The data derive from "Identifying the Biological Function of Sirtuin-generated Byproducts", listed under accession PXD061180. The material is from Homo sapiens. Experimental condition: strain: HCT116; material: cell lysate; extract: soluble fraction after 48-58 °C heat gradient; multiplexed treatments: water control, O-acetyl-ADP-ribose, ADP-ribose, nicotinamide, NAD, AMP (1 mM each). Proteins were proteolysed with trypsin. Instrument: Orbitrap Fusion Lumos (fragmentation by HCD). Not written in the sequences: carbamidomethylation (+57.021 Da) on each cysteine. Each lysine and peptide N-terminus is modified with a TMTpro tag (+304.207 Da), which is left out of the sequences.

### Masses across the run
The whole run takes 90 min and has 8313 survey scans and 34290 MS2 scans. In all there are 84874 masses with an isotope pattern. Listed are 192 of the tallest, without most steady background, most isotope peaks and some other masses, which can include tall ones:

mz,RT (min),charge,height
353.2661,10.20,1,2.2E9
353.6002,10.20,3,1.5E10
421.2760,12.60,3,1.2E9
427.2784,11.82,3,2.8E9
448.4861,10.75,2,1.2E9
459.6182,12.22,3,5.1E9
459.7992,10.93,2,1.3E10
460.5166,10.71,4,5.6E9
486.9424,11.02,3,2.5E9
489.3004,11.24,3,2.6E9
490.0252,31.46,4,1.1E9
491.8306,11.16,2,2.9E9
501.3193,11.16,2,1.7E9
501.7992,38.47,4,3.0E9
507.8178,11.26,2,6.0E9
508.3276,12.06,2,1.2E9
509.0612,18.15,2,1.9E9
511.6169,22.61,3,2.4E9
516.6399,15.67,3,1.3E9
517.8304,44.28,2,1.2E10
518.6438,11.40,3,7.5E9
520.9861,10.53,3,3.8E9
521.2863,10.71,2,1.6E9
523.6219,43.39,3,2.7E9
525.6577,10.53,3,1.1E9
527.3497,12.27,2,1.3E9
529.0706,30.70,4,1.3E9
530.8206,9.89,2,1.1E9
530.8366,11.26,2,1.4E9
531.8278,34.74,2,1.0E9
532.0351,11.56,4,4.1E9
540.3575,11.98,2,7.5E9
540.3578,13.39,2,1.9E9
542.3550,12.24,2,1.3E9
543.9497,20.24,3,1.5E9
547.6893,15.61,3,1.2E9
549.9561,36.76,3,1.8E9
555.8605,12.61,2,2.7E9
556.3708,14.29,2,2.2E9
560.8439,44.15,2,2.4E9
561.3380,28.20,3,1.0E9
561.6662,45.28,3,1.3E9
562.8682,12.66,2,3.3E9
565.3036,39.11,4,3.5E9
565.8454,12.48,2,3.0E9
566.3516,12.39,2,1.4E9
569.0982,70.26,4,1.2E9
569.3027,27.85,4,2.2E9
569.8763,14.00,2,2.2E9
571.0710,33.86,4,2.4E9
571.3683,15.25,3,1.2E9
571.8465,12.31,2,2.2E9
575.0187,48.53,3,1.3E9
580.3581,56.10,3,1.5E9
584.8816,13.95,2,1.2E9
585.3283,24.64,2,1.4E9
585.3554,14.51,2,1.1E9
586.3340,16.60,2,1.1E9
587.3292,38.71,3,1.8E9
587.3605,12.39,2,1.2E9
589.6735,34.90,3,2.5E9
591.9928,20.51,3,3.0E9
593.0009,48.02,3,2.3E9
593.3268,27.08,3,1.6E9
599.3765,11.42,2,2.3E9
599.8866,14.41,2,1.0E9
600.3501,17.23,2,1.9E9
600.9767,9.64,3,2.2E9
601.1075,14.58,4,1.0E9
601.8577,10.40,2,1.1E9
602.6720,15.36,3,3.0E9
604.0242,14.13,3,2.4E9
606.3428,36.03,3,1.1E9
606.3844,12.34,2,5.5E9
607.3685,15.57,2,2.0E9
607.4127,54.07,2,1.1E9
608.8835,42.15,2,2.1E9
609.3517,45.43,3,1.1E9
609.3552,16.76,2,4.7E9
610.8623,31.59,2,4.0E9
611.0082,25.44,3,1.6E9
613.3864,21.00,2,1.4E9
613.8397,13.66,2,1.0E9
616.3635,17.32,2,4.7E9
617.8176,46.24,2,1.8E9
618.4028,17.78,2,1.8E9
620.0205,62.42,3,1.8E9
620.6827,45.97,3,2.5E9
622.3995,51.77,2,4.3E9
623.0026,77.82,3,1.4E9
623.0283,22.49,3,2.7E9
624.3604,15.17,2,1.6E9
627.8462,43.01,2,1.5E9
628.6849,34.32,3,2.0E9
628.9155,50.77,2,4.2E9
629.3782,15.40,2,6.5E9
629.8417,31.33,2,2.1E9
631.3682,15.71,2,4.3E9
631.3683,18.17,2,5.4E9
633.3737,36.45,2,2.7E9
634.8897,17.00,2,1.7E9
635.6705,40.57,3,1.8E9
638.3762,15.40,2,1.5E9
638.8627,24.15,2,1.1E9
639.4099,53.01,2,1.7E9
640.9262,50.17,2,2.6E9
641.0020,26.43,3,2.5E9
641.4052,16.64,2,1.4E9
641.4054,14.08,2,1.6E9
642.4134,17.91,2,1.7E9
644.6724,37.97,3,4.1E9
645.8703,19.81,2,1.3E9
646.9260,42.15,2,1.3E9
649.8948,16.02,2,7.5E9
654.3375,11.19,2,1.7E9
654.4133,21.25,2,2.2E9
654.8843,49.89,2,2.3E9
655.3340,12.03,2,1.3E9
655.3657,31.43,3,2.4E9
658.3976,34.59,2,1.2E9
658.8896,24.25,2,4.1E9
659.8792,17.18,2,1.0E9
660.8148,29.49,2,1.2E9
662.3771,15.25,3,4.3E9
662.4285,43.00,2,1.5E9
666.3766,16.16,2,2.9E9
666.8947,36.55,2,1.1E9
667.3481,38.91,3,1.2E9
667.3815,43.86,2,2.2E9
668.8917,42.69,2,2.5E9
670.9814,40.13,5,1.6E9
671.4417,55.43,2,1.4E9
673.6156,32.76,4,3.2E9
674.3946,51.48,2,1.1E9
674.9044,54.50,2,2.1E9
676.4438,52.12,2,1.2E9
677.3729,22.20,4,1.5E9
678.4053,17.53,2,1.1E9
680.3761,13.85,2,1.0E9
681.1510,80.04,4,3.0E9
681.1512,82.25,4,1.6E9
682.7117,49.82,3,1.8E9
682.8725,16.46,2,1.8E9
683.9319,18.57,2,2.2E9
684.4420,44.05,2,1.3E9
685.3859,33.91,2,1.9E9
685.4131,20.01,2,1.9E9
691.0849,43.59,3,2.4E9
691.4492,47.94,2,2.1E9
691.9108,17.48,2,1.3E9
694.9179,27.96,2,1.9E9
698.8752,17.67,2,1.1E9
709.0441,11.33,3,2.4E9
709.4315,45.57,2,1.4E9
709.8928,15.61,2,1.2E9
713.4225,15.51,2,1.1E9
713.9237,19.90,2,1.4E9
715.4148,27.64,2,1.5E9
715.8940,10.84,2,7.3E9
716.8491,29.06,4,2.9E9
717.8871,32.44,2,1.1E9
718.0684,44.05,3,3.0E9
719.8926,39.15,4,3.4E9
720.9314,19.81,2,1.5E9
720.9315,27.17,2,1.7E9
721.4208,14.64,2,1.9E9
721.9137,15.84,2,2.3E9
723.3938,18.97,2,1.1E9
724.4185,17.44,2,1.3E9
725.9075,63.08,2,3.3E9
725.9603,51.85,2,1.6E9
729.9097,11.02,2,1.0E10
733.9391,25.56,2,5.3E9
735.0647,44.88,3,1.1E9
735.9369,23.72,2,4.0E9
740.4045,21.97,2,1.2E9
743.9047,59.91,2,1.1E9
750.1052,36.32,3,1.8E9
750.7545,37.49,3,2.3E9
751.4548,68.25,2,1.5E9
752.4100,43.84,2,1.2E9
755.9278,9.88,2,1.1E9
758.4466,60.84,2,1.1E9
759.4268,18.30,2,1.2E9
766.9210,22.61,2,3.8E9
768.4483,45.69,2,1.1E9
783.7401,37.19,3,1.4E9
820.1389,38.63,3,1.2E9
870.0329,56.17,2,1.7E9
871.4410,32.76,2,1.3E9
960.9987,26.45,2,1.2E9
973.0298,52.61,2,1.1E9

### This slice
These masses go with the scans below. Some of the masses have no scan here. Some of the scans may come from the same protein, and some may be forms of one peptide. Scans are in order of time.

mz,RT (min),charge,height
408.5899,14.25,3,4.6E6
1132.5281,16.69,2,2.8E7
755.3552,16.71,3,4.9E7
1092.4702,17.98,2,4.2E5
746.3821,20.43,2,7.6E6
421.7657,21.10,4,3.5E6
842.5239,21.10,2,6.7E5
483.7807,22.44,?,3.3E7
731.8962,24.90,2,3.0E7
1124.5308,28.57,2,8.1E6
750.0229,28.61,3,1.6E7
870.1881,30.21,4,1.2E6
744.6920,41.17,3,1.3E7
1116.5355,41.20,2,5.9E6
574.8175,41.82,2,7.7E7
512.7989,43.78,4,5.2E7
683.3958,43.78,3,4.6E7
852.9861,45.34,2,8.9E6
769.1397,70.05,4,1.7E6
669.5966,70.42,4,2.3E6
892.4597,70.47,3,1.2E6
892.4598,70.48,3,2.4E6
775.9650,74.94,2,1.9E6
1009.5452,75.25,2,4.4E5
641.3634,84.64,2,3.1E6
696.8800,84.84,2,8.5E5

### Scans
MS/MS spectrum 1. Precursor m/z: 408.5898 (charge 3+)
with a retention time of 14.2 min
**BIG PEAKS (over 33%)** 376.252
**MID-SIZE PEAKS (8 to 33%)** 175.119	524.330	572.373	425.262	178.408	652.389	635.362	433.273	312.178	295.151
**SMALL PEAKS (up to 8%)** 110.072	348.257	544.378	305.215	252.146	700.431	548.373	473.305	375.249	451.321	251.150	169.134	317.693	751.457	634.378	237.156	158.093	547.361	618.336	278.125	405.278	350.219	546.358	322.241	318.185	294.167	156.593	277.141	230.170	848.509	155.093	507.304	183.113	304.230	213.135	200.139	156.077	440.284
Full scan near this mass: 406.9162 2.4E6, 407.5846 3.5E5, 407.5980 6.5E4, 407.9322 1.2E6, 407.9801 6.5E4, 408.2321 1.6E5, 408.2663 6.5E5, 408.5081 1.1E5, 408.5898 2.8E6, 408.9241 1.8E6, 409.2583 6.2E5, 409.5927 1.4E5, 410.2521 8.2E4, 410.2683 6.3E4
Interpreted peaks: {"175.119": "y1", "312.178": "y2", "156.593": "y2^2+", "425.262": "y3", "213.135": "y3^2+", "524.330": "y4", "652.389": "y5", "751.457": "y6", "848.509": "y7", "376.252": "b1", "473.305": "b2", "572.373": "b3", "700.431": "b4", "158.093": "y1-NH3", "294.167": "y2-H2O", "295.151": "y2-NH3", "507.304": "y4-NH3", "635.362": "y5-NH3", "318.185": "y5-NH3^2+", "348.257": "a1", "544.378": "a3", "251.150": "int IH", "350.219": "int VIH", "440.284": "int VQVI", "110.072": "immonium H", "305.215": "tag ion"}
Sequence: APVQVIHR (prob. 99%)
From: Proteasomal ATPase-associated factor 1 (PAAF1, Q9BRP4)

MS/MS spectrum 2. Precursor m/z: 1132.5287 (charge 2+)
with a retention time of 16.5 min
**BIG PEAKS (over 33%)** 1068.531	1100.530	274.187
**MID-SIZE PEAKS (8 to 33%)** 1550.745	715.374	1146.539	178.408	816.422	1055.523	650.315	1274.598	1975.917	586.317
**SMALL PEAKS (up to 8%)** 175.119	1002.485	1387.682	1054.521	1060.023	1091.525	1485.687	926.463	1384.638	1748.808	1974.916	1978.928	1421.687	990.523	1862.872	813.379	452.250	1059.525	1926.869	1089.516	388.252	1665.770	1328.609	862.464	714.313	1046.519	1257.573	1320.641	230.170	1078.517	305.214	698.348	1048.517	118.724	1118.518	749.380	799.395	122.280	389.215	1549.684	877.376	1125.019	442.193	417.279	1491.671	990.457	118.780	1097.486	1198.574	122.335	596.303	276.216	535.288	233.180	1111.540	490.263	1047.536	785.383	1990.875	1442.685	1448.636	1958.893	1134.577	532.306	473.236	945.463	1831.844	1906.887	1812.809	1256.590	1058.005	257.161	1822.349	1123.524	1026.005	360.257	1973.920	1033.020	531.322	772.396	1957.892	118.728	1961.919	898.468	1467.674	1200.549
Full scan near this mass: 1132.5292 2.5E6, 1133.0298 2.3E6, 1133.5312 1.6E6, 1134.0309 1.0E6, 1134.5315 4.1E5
Interpreted peaks: {"175.119": "y1", "274.187": "y2", "389.215": "y3", "490.263": "y4", "715.374": "y6", "816.422": "y7", "945.463": "y8", "473.236": "y8^2+", "1002.485": "y9", "1089.516": "y10", "1146.539": "y11", "1274.598": "y12", "1387.682": "y13", "1550.745": "y14", "1665.770": "y15", "1812.809": "y16", "452.250": "b1", "714.313": "b3", "877.376": "b4", "990.457": "b5", "1118.518": "b6", "1448.636": "b10", "1549.684": "b11", "1990.875": "b15", "257.161": "y2-NH3", "698.348": "y6-NH3", "799.395": "y7-NH3", "1256.590": "y12-H2O", "1257.573": "y12-NH3", "1748.808": "y16-CH4SO", "535.288": "b2-CH4SO", "650.315": "b3-CH4SO", "813.379": "b4-CH4SO", "926.463": "b5-CH4SO", "1054.521": "b6-CH4SO", "1111.540": "b7-CH4SO", "1198.574": "b8-CH4SO", "1384.638": "b10-CH4SO", "1485.687": "b11-CH4SO", "1926.869": "b15-CH4SO", "1100.530": "precursor-CH4SO^2+", "1123.524": "precursor-H2O^2+", "442.193": "int PQTD", "305.214": "tag ion"}
Sequence: M[+15.9949]M[+15.9949]DYLQGSGETPQTDVR (prob. 99%)
From: Neutral alpha-glucosidase AB (GANAB, Q14697)

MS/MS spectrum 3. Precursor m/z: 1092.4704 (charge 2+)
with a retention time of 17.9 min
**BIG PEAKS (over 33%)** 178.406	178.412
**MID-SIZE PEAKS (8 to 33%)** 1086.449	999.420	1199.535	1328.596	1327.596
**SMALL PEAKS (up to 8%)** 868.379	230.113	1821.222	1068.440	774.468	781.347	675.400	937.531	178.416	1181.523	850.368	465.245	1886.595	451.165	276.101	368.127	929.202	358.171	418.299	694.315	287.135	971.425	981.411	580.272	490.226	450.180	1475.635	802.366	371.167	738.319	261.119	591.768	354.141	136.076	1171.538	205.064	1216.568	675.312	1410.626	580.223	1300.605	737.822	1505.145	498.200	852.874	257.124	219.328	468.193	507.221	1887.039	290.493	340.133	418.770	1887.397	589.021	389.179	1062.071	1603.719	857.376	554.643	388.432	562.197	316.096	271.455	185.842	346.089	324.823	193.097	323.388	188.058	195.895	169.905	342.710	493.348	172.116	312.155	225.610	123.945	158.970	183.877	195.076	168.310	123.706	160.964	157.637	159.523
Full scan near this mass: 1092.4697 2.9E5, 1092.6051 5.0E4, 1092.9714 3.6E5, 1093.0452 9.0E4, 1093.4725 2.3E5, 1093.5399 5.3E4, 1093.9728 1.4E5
Interpreted peaks: {"261.119": "y3", "389.179": "y4", "490.226": "y5", "465.245": "b1", "580.272": "b2", "694.315": "b3", "781.347": "b4", "868.379": "b5", "999.420": "b6", "1086.449": "b7", "1199.535": "b8", "1327.596": "b9", "371.167": "y4-H2O", "850.368": "b5-H2O", "981.411": "b6-H2O", "1068.440": "b7-H2O", "1181.523": "b8-H2O", "1410.626": "b10-CH4SO", "971.425": "a6", "1171.538": "a8", "257.124": "int QGA", "287.135": "int TQG", "358.171": "int TQGA", "368.127": "int M[+15.9949]GY", "136.076": "immonium Y", "1328.596": "b9 iso1"}
Sequence: CDNSSMSLQM[+15.9949]GYTQGAN (prob. 99%)
From: Calponin-2 (CNN2, Q99439)

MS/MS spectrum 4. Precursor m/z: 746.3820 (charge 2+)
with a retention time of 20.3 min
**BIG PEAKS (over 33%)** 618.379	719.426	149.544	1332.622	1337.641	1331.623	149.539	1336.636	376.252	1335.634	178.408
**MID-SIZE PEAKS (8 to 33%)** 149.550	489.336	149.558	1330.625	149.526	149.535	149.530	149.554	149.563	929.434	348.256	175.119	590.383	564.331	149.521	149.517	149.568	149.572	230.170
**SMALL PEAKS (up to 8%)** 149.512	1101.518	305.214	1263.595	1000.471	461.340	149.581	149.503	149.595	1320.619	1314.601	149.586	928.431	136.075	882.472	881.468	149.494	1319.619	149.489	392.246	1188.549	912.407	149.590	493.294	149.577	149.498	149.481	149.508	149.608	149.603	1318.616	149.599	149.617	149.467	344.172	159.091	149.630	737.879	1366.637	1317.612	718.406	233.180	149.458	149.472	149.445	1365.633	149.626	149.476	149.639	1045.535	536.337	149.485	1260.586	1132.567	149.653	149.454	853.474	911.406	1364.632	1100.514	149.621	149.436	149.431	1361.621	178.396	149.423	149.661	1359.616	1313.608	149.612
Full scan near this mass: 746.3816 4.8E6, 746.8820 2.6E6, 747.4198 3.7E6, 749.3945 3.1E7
Interpreted peaks: {"175.119": "y1", "928.431": "y7", "1100.514": "y9", "392.246": "b1", "493.294": "b2", "564.331": "b3", "718.406": "b5", "881.468": "b6", "344.172": "y2-NH3", "911.406": "y7-NH3", "536.337": "a3", "853.474": "a6", "136.075": "immonium Y", "159.091": "immonium W", "305.214": "tag ion", "882.472": "b6 iso1"}
Sequence: STAPGYYSWR (prob. 65%)
From: Caspase-3 (CASP3, P42574), if the peptide is right

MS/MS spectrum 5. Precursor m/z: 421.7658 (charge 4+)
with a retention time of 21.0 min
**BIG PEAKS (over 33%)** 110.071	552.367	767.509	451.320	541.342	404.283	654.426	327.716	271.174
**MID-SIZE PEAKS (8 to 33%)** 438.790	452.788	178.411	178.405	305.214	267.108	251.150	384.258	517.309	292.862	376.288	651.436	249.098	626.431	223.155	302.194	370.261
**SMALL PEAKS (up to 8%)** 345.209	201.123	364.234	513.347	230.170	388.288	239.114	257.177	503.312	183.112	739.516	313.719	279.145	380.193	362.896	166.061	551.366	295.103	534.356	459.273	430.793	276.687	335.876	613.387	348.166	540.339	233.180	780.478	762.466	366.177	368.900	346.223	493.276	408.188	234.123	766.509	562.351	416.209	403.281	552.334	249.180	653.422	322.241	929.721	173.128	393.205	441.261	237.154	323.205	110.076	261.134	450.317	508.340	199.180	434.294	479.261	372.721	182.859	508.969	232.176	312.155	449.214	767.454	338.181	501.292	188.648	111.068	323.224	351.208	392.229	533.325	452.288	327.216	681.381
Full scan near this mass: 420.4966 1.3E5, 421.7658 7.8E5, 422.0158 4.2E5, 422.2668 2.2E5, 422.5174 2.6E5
Interpreted peaks: {"451.320": "y1", "552.367": "y2", "276.687": "y2^2+", "651.436": "y3", "780.478": "y4", "459.273": "y5^2+", "404.283": "b1", "541.342": "b2", "271.174": "b2^2+", "654.426": "b3", "327.716": "b3^2+", "767.509": "b4", "384.258": "b4^2+", "452.788": "b5^2+", "302.194": "b5^3+", "517.309": "b6^2+", "345.209": "b6^3+", "434.294": "y1-NH3", "534.356": "y2-H2O", "762.466": "y4-H2O", "376.288": "a1", "513.347": "a2", "626.431": "a3", "739.516": "a4", "173.128": "int VT-CO", "183.112": "int VT-H2O", "201.123": "int VT", "223.155": "int HL-CO", "239.114": "int HE-CO", "249.098": "int HE-H2O", "251.150": "int HL", "267.108": "int HE", "348.166": "int HEV-H2O", "364.234": "int HLI", "366.177": "int HEV", "380.193": "int IHE", "479.261": "int IHEV", "493.276": "int LIHE", "501.292": "int HLIH", "110.071": "immonium H", "305.214": "tag ion"}
Sequence: VHLIHEVTK (prob. 99%)
From: Neutral alpha-glucosidase AB (GANAB, Q14697)

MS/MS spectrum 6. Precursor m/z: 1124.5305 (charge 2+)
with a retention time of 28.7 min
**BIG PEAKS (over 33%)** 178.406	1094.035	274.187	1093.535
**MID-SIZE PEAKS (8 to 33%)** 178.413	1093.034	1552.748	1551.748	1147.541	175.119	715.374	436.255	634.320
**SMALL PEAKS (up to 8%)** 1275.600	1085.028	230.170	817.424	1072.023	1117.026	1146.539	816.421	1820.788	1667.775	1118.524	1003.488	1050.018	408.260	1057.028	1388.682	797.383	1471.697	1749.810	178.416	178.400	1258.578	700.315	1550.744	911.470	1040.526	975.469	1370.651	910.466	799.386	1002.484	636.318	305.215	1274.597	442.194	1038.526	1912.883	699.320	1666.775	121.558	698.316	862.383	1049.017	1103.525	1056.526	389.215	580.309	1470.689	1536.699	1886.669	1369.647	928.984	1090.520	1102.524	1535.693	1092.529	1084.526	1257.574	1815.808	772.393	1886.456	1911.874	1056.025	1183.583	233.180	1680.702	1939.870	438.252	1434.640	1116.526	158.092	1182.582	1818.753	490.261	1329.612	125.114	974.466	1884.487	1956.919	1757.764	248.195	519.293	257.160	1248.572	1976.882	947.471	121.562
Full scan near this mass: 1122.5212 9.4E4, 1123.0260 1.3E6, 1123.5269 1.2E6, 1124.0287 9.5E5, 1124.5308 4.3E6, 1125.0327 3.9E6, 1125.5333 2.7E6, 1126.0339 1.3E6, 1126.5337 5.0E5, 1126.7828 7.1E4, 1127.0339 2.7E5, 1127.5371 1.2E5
Compared with scan 2, the neutral mass is about 16.00 Da lighter. Shared peaks include scan 2's y3, y4, y6, y7, y9, y11, y12 and y14. Shifted by that mass: scan 2's b1 to 436.255, b3 to 698.316, b5 to 974.466, b6 to 1102.524.
Interpreted peaks: {"175.119": "y1", "274.187": "y2", "389.215": "y3", "490.261": "y4", "715.374": "y6", "816.421": "y7", "1002.484": "y9", "1146.539": "y11", "1274.597": "y12", "1550.744": "y14", "436.255": "b1", "698.316": "b3", "974.466": "b5", "1102.524": "b6", "158.092": "y1-NH3", "257.160": "y2-NH3", "1257.574": "y12-NH3", "1370.651": "y13-NH3", "519.293": "b2-CH4SO", "634.320": "b3-CH4SO", "797.383": "b4-CH4SO", "910.466": "b5-CH4SO", "1038.526": "b6-CH4SO", "1182.582": "b8-CH4SO", "408.260": "a1", "1092.529": "precursor-CH4SO^2+", "442.194": "int PQTD", "305.215": "tag ion", "911.470": "b5-CH4SO iso1", "1103.525": "b6 iso1", "1183.583": "b8-CH4SO iso1"}
Sequence: MM[+15.9949]DYLQGSGETPQTDVR (prob. 95%); alternatively M[+15.9949]MDYLQGSGETPQTDVR (prob. 5%)
From: Neutral alpha-glucosidase AB (GANAB, Q14697)

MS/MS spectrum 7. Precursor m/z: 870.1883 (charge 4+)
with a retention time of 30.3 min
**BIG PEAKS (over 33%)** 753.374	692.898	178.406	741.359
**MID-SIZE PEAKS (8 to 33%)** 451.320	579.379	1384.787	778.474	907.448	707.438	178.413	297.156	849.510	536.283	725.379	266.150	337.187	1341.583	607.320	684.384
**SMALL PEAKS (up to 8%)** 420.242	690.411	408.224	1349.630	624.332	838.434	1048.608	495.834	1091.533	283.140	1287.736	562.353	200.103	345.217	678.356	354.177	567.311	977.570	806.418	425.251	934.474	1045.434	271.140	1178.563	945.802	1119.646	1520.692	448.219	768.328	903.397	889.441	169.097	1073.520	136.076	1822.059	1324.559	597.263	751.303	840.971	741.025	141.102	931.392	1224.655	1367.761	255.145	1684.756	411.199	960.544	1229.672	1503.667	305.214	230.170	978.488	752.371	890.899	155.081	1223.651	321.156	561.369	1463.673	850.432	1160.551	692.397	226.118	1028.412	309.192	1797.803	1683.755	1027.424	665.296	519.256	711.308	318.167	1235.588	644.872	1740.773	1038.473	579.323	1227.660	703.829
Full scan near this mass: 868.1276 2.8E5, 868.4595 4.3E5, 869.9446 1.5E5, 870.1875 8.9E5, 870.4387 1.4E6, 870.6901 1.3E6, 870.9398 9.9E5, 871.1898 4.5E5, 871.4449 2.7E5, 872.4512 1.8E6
Interpreted peaks: {"451.320": "y1", "579.379": "y2", "707.438": "y3", "778.474": "y4", "849.510": "y5", "977.570": "y6", "1048.608": "y7", "1119.646": "y8", "1287.736": "y10", "1384.787": "y11", "692.898": "y11^2+", "840.971": "y14^2+", "420.242": "b1", "567.311": "b2", "624.332": "b3", "753.374": "b4", "850.432": "b5", "907.448": "b6", "1091.533": "b8", "1178.563": "b9", "1235.588": "b10", "1349.630": "b11", "1463.673": "b13", "1520.692": "b14", "1683.755": "b15", "1740.773": "b16", "1797.803": "b17", "561.369": "y2-H2O", "562.353": "y2-NH3", "690.411": "y3-NH3", "960.544": "y6-NH3", "1367.761": "y11-NH3", "684.384": "y11-NH3^2+", "889.441": "b6-H2O", "1073.520": "b8-H2O", "1160.551": "b9-H2O", "1503.667": "b14-NH3", "725.379": "a4", "141.102": "int PA-CO", "155.081": "int PG", "169.097": "int PA", "200.103": "int AQ", "226.118": "int QP", "266.150": "int PPA", "271.140": "int AAQ", "283.140": "int GGPA", "297.156": "int PAQ", "337.187": "int PPAA", "354.177": "int GPAQ", "408.224": "int PPAAA", "536.283": "int PPAAAQ", "136.076": "immonium Y", "305.214": "tag ion", "1684.756": "b15 iso1"}
Sequence: DFGEPGPSSGNGGGYGGPAQPPAAAQAAQQK (prob. 99%)
From: Fos-related antigen 1 (FOSL1, P15407)

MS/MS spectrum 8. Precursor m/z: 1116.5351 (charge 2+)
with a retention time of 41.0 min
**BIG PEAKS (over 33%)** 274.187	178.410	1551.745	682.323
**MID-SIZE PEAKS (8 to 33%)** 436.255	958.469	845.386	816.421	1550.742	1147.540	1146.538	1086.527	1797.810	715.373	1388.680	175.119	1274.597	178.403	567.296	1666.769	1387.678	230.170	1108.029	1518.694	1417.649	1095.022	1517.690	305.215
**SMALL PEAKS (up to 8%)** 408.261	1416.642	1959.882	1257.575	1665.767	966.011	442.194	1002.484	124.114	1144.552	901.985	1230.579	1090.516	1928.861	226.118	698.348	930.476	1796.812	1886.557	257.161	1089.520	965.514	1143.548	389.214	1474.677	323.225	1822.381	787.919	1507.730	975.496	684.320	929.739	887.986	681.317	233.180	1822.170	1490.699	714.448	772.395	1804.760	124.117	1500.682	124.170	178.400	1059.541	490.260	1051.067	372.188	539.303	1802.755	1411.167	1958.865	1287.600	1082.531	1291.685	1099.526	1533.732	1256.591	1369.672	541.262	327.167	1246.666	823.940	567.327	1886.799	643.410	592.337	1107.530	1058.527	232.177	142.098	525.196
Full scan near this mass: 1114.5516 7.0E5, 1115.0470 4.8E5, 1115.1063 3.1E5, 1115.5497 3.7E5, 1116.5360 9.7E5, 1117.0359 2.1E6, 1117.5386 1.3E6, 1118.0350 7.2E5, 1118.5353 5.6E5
Against scan 6, the neutral mass is about 15.99 Da lighter. Shared peaks include scan 6's y3, y4, y6, y7, y9, y11, y12 and y14. Shifted by that mass: that scan's b3 to 682.323, b5 to 958.469, b6 to 1086.527.
Interpreted peaks: {"175.119": "y1", "274.187": "y2", "389.214": "y3", "490.260": "y4", "715.373": "y6", "816.421": "y7", "1002.484": "y9", "1089.520": "y10", "1146.538": "y11", "1274.597": "y12", "1387.678": "y13", "1550.742": "y14", "1665.767": "y15", "1796.812": "y16", "436.255": "b1", "567.296": "b2", "682.323": "b3", "845.386": "b4", "958.469": "b5", "1086.527": "b6", "1143.548": "b7", "1230.579": "b8", "1287.600": "b9", "1416.642": "b10", "1517.690": "b11", "1958.865": "b15", "257.161": "y2-NH3", "372.188": "y3-NH3", "698.348": "y6-NH3", "1256.591": "y12-H2O", "1257.575": "y12-NH3", "1369.672": "y13-H2O", "408.261": "a1", "539.303": "a2", "930.476": "a5", "1058.527": "a6", "1107.530": "precursor-H2O^2+", "1108.029": "precursor-NH3^2+", "226.118": "int PQ", "327.167": "int TPQ", "442.194": "int PQTD", "541.262": "int PQTDV", "305.215": "tag ion", "1090.516": "y10 iso1", "1144.552": "b7 iso1", "1147.540": "y11 iso1", "1388.680": "y13 iso1", "1417.649": "b10 iso1", "1518.694": "b11 iso1", "1666.769": "y15 iso1"}
Sequence: MMDYLQGSGETPQTDVR (prob. 99%)
From: Neutral alpha-glucosidase AB (GANAB, Q14697)

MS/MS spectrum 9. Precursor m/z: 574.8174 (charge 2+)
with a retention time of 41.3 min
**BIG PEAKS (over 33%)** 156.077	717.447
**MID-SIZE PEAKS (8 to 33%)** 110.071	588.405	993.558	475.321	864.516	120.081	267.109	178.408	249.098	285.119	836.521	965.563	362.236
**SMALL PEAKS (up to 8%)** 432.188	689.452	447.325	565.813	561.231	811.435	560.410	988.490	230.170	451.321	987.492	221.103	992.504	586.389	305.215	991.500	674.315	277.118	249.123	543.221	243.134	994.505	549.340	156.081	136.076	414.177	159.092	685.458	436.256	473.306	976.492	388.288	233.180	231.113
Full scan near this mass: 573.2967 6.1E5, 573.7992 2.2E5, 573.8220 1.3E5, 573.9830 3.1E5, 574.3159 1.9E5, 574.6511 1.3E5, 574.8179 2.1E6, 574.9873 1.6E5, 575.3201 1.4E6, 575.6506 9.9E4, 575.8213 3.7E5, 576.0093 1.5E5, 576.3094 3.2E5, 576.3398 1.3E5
Interpreted peaks: {"156.077": "y1", "285.119": "y2", "432.188": "y3", "561.231": "y4", "674.315": "y5", "362.236": "b1", "475.321": "b2", "588.405": "b3", "717.447": "b4", "864.516": "b5", "993.558": "b6", "267.109": "y2-H2O", "414.177": "y3-H2O", "543.221": "y4-H2O", "447.325": "a2", "560.410": "a3", "689.452": "a4", "836.521": "a5", "965.563": "a6", "565.813": "precursor-H2O^2+", "243.134": "int LE", "249.123": "int EF-CO", "277.118": "int EF", "110.071": "immonium H", "120.081": "immonium F", "305.215": "tag ion"}
Sequence: GLLEFEH (prob. 99%)
From: Neutral alpha-glucosidase AB (GANAB, Q14697)

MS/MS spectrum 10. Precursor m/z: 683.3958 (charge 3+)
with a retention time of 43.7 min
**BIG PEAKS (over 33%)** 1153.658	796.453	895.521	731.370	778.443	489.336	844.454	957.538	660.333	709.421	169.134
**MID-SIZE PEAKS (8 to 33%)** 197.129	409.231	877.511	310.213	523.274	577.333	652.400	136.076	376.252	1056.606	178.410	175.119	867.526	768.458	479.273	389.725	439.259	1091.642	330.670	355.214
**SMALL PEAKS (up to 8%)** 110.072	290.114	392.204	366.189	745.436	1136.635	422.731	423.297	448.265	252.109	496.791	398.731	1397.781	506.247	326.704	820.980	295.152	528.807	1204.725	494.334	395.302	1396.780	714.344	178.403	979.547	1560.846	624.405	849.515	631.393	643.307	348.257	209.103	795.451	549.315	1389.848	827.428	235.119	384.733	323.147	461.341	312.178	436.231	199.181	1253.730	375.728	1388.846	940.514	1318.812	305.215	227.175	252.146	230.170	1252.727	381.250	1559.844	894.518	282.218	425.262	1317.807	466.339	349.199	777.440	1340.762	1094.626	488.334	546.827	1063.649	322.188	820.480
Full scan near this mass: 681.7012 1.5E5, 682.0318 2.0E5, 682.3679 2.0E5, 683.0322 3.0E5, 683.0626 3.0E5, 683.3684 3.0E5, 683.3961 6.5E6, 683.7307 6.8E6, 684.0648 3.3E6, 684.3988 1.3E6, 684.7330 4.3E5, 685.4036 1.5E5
Interpreted peaks: {"175.119": "y1", "312.178": "y2", "409.231": "y3", "523.274": "y4", "660.333": "y5", "330.670": "y5^2+", "731.370": "y6", "366.189": "y6^2+", "844.454": "y7", "422.731": "y7^2+", "957.538": "y8", "479.273": "y8^2+", "1056.606": "y9", "528.807": "y9^2+", "1153.658": "y10", "577.333": "y10^2+", "1252.727": "y11", "1396.780": "y13", "1559.844": "y14", "376.252": "b1", "489.336": "b2", "652.400": "b3", "709.421": "b4", "796.453": "b5", "895.521": "b6", "1091.642": "b8", "1204.725": "b9", "1317.807": "b10", "1388.846": "b11", "820.480": "b13^2+", "295.152": "y2-NH3", "392.204": "y3-NH3", "506.247": "y4-NH3", "643.307": "y5-NH3", "714.344": "y6-NH3", "827.428": "y7-NH3", "940.514": "y8-NH3", "1136.635": "y10-NH3", "778.443": "b5-H2O", "877.511": "b6-H2O", "348.257": "a1", "461.341": "a2", "624.405": "a3", "768.458": "a5", "867.526": "a6", "1063.649": "a8", "169.134": "int VP-CO", "197.129": "int VP", "199.181": "int LL-CO", "209.103": "int AH", "227.175": "int LL", "235.119": "int PH", "252.109": "int HN", "310.213": "int PVL", "322.188": "int LAH", "323.147": "int AHN", "423.297": "int PVLL", "436.231": "int LAHN", "494.334": "int PVLLA", "631.393": "int PVLLAH", "110.072": "immonium H", "136.076": "immonium Y", "305.215": "tag ion", "1253.730": "y11 iso1", "1318.812": "b10 iso1", "1389.848": "b11 iso1", "1397.781": "y13 iso1", "1560.846": "y14 iso1"}
Sequence: ALYGSVPVLLAHNPHR (prob. 99%)
From: Neutral alpha-glucosidase AB (GANAB, Q14697)

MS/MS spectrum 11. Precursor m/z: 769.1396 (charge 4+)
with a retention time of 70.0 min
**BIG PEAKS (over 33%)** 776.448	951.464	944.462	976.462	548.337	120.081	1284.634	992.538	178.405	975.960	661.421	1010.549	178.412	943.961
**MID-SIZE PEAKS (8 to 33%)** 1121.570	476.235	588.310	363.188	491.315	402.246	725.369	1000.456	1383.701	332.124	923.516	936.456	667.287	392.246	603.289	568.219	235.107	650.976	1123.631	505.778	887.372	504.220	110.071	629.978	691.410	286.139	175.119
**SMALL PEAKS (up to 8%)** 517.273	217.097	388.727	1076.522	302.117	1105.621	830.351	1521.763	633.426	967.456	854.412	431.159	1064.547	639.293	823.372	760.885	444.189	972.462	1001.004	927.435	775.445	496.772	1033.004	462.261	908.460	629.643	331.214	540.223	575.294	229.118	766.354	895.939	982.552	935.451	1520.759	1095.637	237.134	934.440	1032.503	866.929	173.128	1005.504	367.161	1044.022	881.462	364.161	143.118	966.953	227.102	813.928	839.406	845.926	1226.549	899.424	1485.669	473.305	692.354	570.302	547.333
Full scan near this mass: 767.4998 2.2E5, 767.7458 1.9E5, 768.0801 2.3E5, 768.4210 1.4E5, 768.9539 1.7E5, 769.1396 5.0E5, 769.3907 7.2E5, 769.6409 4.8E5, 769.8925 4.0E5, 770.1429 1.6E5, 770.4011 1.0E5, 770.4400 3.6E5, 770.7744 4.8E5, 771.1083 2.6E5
Interpreted peaks: {"175.119": "y1", "402.246": "y3", "517.273": "y4", "588.310": "y5", "725.369": "y6", "363.188": "y6^2+", "854.412": "y7", "951.464": "y8", "476.235": "y8^2+", "1064.547": "y9", "1121.570": "y10", "1284.634": "y11", "1383.701": "y12", "692.354": "y12^2+", "1520.759": "y13", "760.885": "y13^2+", "927.435": "y16^2+", "975.960": "y17^2+", "650.976": "y17^3+", "1032.503": "y18^2+", "392.246": "b1", "491.315": "b2", "548.337": "b3", "661.421": "b4", "776.448": "b5", "923.516": "b6", "1010.549": "b7", "1123.631": "b8", "845.926": "b13^2+", "1005.504": "b16^2+", "570.302": "y5-H2O", "934.440": "y8-NH3", "943.961": "y17-CH4SO^2+", "966.953": "y17-H2O^2+", "473.305": "b2-H2O", "992.538": "b7-H2O", "1105.621": "b8-H2O", "633.426": "a4", "982.552": "a7", "1095.637": "a8", "217.097": "int FS-H2O", "227.102": "int PE", "229.118": "int LD", "235.107": "int FS", "237.134": "int HV", "286.139": "int GLD", "302.117": "int PGM[+15.9949]", "364.161": "int PEH", "431.159": "int PGM[+15.9949]E", "568.219": "int PGM[+15.9949]EH", "667.287": "int PGM[+15.9949]EHV", "110.071": "immonium H", "120.081": "immonium F", "935.451": "y8-NH3 iso1", "944.462": "y17-CH4SO^2+ iso1", "967.456": "y17-H2O^2+ iso1", "976.462": "y17^2+ iso1", "1033.004": "y18^2+ iso1", "1521.763": "y13 iso1"}
Sequence: SVGLDFSLPGM[+15.9949]EHVYGIPEHADNLR (prob. 95%)
From: Neutral alpha-glucosidase AB (GANAB, Q14697)

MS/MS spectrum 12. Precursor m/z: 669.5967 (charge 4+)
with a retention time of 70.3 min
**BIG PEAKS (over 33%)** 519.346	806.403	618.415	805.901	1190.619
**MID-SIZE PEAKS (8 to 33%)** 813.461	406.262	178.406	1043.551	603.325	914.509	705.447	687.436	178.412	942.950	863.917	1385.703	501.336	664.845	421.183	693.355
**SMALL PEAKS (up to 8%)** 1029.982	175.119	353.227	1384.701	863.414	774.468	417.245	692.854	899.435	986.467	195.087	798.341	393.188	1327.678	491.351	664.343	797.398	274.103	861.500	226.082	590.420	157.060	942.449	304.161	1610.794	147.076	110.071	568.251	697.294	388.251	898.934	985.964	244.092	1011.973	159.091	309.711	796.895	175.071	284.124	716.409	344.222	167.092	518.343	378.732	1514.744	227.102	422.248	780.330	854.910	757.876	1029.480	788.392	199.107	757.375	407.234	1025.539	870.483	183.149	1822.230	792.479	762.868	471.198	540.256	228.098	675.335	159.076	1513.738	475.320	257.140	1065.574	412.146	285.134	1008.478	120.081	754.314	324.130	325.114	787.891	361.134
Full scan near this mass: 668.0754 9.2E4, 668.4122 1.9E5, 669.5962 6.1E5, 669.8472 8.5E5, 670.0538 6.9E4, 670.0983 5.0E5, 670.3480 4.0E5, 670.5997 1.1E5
Interpreted peaks: {"175.119": "y1", "304.161": "y2", "417.245": "y3", "603.325": "y4", "716.409": "y5", "813.461": "y6", "407.234": "y6^2+", "914.509": "y7", "1043.551": "y8", "1190.619": "y9", "1327.678": "y10", "664.343": "y10^2+", "1384.701": "y11", "692.854": "y11^2+", "1513.738": "y12", "757.375": "y12^2+", "1610.794": "y13", "805.901": "y13^2+", "863.414": "y14^2+", "898.934": "y15^2+", "942.449": "y16^2+", "985.964": "y17^2+", "1029.480": "y18^2+", "406.262": "b1", "519.346": "b2", "618.415": "b3", "705.447": "b4", "792.479": "b5", "1065.574": "b8", "1025.539": "y8-H2O", "796.895": "y13-H2O^2+", "501.336": "b2-H2O", "687.436": "b4-H2O", "774.468": "b5-H2O", "861.500": "b6-H2O", "491.351": "a2", "590.420": "a3", "147.076": "int SS-CO", "157.060": "int SS-H2O", "159.076": "int SA", "167.092": "int GH-CO", "175.071": "int SS", "195.087": "int GH", "199.107": "int TP", "227.102": "int PE", "257.140": "int HF-CO", "274.103": "int SAD", "284.124": "int ADP", "285.134": "int HF", "324.130": "int EGH", "361.134": "int SSAD", "421.183": "int PEGH", "471.198": "int EGHF", "568.251": "int PEGHF", "697.294": "int PEGHFE", "110.071": "immonium H", "120.081": "immonium F", "159.091": "immonium W", "664.845": "y10^2+ iso1", "693.355": "y11^2+ iso1", "757.876": "y12^2+ iso1", "797.398": "y13-H2O^2+ iso1", "806.403": "y13^2+ iso1", "863.917": "y14^2+ iso1", "899.435": "y15^2+ iso1", "942.950": "y16^2+ iso1", "986.467": "y17^2+ iso1", "1385.703": "y11 iso1", "1514.744": "y12 iso1"}
Sequence: TLVSSSADPEGHFETPIWIER (prob. 99%)
From: Neutral alpha-glucosidase AB (GANAB, Q14697)

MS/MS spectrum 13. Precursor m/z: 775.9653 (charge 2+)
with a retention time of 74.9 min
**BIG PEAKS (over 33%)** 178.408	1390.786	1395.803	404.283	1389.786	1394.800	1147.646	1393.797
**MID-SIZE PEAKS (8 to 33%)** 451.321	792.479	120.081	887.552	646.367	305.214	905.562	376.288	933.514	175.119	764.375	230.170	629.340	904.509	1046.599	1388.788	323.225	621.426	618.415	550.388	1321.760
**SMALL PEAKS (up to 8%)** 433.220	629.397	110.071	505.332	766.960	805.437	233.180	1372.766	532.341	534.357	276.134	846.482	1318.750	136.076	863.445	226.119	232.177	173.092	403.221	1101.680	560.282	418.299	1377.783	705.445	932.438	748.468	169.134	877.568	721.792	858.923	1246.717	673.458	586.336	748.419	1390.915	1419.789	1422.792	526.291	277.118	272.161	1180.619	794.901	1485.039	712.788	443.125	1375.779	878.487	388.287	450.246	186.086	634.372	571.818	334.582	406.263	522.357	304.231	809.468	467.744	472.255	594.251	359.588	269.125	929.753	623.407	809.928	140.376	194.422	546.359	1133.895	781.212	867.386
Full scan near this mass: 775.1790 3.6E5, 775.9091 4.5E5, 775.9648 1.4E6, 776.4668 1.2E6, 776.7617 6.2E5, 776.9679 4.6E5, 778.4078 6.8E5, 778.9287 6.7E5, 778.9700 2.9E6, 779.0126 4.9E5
Interpreted peaks: {"175.119": "y1", "450.246": "y3", "646.367": "y5", "846.482": "y7", "933.514": "y8", "1046.599": "y9", "1147.646": "y10", "404.283": "b1", "505.332": "b2", "618.415": "b3", "705.445": "b4", "792.479": "b5", "905.562": "b6", "1101.680": "b8", "433.220": "y3-NH3", "629.340": "y5-NH3", "887.552": "b6-H2O", "376.288": "a1", "877.568": "a6", "766.960": "precursor-H2O^2+", "472.255": "int PVFQ", "120.081": "immonium F", "305.214": "tag ion"}
Sequence: VTLSSIPVFQR (prob. 99%)
From: Neutral alpha-glucosidase AB (GANAB, Q14697)

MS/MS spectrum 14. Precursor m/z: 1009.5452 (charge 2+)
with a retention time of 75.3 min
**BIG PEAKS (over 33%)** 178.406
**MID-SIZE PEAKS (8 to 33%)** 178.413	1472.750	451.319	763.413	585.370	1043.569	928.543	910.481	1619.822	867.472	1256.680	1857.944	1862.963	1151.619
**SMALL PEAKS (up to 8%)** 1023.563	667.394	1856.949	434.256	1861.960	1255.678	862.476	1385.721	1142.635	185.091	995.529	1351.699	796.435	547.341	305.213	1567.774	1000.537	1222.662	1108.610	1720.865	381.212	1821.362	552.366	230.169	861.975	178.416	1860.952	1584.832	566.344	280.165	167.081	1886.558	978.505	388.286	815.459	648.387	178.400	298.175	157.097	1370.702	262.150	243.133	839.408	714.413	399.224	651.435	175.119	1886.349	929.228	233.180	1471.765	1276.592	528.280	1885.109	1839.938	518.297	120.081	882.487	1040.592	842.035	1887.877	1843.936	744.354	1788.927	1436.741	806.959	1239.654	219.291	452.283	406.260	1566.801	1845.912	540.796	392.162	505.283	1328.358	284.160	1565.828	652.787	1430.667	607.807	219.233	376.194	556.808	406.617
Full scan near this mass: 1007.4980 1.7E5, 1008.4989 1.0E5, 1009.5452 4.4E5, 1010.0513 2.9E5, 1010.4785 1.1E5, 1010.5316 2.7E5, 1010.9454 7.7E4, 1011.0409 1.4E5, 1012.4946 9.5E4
Interpreted peaks: {"451.319": "y1", "566.344": "y2", "667.394": "y3", "796.435": "y4", "867.472": "y5", "995.529": "y6", "1108.610": "y7", "1255.678": "y8", "1370.702": "y9", "1471.765": "y10", "1584.832": "y11", "434.256": "b1", "547.341": "b2", "648.387": "b3", "763.413": "b4", "910.481": "b5", "1023.563": "b6", "1151.619": "b7", "1222.662": "b8", "1351.699": "b9", "1567.774": "b11", "978.505": "y6-NH3", "406.260": "a1", "882.487": "a5", "1000.537": "precursor-H2O^2+", "120.081": "immonium F", "305.213": "tag ion", "1256.680": "y8 iso1"}
Sequence: ELTDFLQAETDK (prob. 90%)
From: Fos-related antigen 1 (FOSL1, P15407)

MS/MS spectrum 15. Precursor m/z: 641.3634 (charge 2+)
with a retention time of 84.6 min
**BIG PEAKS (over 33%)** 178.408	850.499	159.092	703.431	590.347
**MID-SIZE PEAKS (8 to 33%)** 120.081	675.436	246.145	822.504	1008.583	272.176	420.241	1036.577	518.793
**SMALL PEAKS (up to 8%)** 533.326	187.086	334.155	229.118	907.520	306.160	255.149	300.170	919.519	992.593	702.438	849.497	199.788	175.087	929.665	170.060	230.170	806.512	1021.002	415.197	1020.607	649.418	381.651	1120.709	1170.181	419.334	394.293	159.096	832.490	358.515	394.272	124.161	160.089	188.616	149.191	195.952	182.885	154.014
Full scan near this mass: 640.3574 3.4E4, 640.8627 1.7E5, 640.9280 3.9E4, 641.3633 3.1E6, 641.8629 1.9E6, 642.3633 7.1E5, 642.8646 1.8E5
Interpreted peaks: {"246.145": "y2", "420.241": "b1", "533.326": "b2", "590.347": "b3", "703.431": "b4", "850.499": "b5", "1036.577": "b6", "229.118": "y2-NH3", "415.197": "y3-NH3", "832.490": "b5-H2O", "675.436": "a4", "822.504": "a5", "1008.583": "a6", "272.176": "int WL-CO", "300.170": "int WL", "306.160": "int FW-CO", "334.155": "int FW", "120.081": "immonium F", "159.092": "immonium W"}
Sequence: DLGIFWLN (prob. 99%)
From: Neutral alpha-glucosidase AB (GANAB, Q14697)

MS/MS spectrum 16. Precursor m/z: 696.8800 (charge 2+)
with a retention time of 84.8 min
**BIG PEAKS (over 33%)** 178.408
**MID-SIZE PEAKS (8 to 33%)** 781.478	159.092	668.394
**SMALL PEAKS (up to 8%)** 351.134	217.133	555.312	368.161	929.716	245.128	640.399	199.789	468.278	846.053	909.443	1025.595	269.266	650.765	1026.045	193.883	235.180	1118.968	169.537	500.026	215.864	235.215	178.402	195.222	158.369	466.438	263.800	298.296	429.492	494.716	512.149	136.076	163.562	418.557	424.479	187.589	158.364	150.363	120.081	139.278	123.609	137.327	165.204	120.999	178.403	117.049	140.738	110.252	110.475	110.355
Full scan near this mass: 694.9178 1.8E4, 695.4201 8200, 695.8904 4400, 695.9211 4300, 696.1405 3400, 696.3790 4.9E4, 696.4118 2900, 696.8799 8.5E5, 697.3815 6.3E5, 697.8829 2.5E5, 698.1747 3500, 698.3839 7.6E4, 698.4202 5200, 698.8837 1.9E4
Interpreted peaks: {"368.161": "y2", "468.278": "b1", "555.312": "b2", "668.394": "b3", "781.478": "b4", "1025.595": "b6", "640.399": "a3", "120.081": "immonium F", "136.076": "immonium Y", "159.092": "immonium W"}
Sequence: YSLLPFWY (prob. 95%)
From: Neutral alpha-glucosidase AB (GANAB, Q14697)

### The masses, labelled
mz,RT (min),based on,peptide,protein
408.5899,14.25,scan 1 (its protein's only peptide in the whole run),APVQVIHR,PAAF1 (rests on one peptide)
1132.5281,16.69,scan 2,M[+15.9949]M[+15.9949]DYLQGSGETPQTDVR,GANAB
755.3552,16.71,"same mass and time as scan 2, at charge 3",M[+15.9949]M[+15.9949]DYLQGSGETPQTDVR,GANAB
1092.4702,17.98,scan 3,CDNSSMSLQM[+15.9949]GYTQGAN,CNN2
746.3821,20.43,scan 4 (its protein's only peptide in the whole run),STAPGYYSWR (uncertain),"CASP3, if the peptide is right (rests on one peptide)"
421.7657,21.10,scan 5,VHLIHEVTK,GANAB
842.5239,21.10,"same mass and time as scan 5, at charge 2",VHLIHEVTK,GANAB
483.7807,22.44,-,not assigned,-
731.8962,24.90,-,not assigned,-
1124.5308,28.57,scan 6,MM[+15.9949]DYLQGSGETPQTDVR (site uncertain),GANAB
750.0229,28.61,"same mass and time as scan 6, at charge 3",MM[+15.9949]DYLQGSGETPQTDVR (site uncertain),GANAB
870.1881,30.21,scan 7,DFGEPGPSSGNGGGYGGPAQPPAAAQAAQQK,FOSL1
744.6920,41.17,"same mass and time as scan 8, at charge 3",MMDYLQGSGETPQTDVR,GANAB
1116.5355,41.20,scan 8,MMDYLQGSGETPQTDVR,GANAB
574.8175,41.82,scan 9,GLLEFEH,GANAB
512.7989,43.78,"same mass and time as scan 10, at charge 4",ALYGSVPVLLAHNPHR,GANAB
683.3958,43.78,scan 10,ALYGSVPVLLAHNPHR,GANAB
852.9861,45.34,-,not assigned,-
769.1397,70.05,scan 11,SVGLDFSLPGM[+15.9949]EHVYGIPEHADNLR,GANAB
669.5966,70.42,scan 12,TLVSSSADPEGHFETPIWIER,GANAB
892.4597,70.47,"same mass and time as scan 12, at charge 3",TLVSSSADPEGHFETPIWIER,GANAB
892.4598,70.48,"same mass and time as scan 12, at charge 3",TLVSSSADPEGHFETPIWIER,GANAB
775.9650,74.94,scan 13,VTLSSIPVFQR,GANAB
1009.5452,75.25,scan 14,ELTDFLQAETDK,FOSL1
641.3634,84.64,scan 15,DLGIFWLN,GANAB
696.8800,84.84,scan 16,YSLLPFWY,GANAB

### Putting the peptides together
- Scans 2, 5, 6, 8, 9, 10, 11, 12, 13, 15 and 16: 9 peptides of Neutral alpha-glucosidase AB (GANAB, Q14697). These scans cover residues 76-84, 174-180, 243-267, 294-317, 338-354, 705-712, 795-805 and 871-891 of its 944 residues.
- Scans 7 and 14: 2 peptides of Fos-related antigen 1 (FOSL1, P15407). These scans cover residues 4-34 and 128-139 of its 271 residues.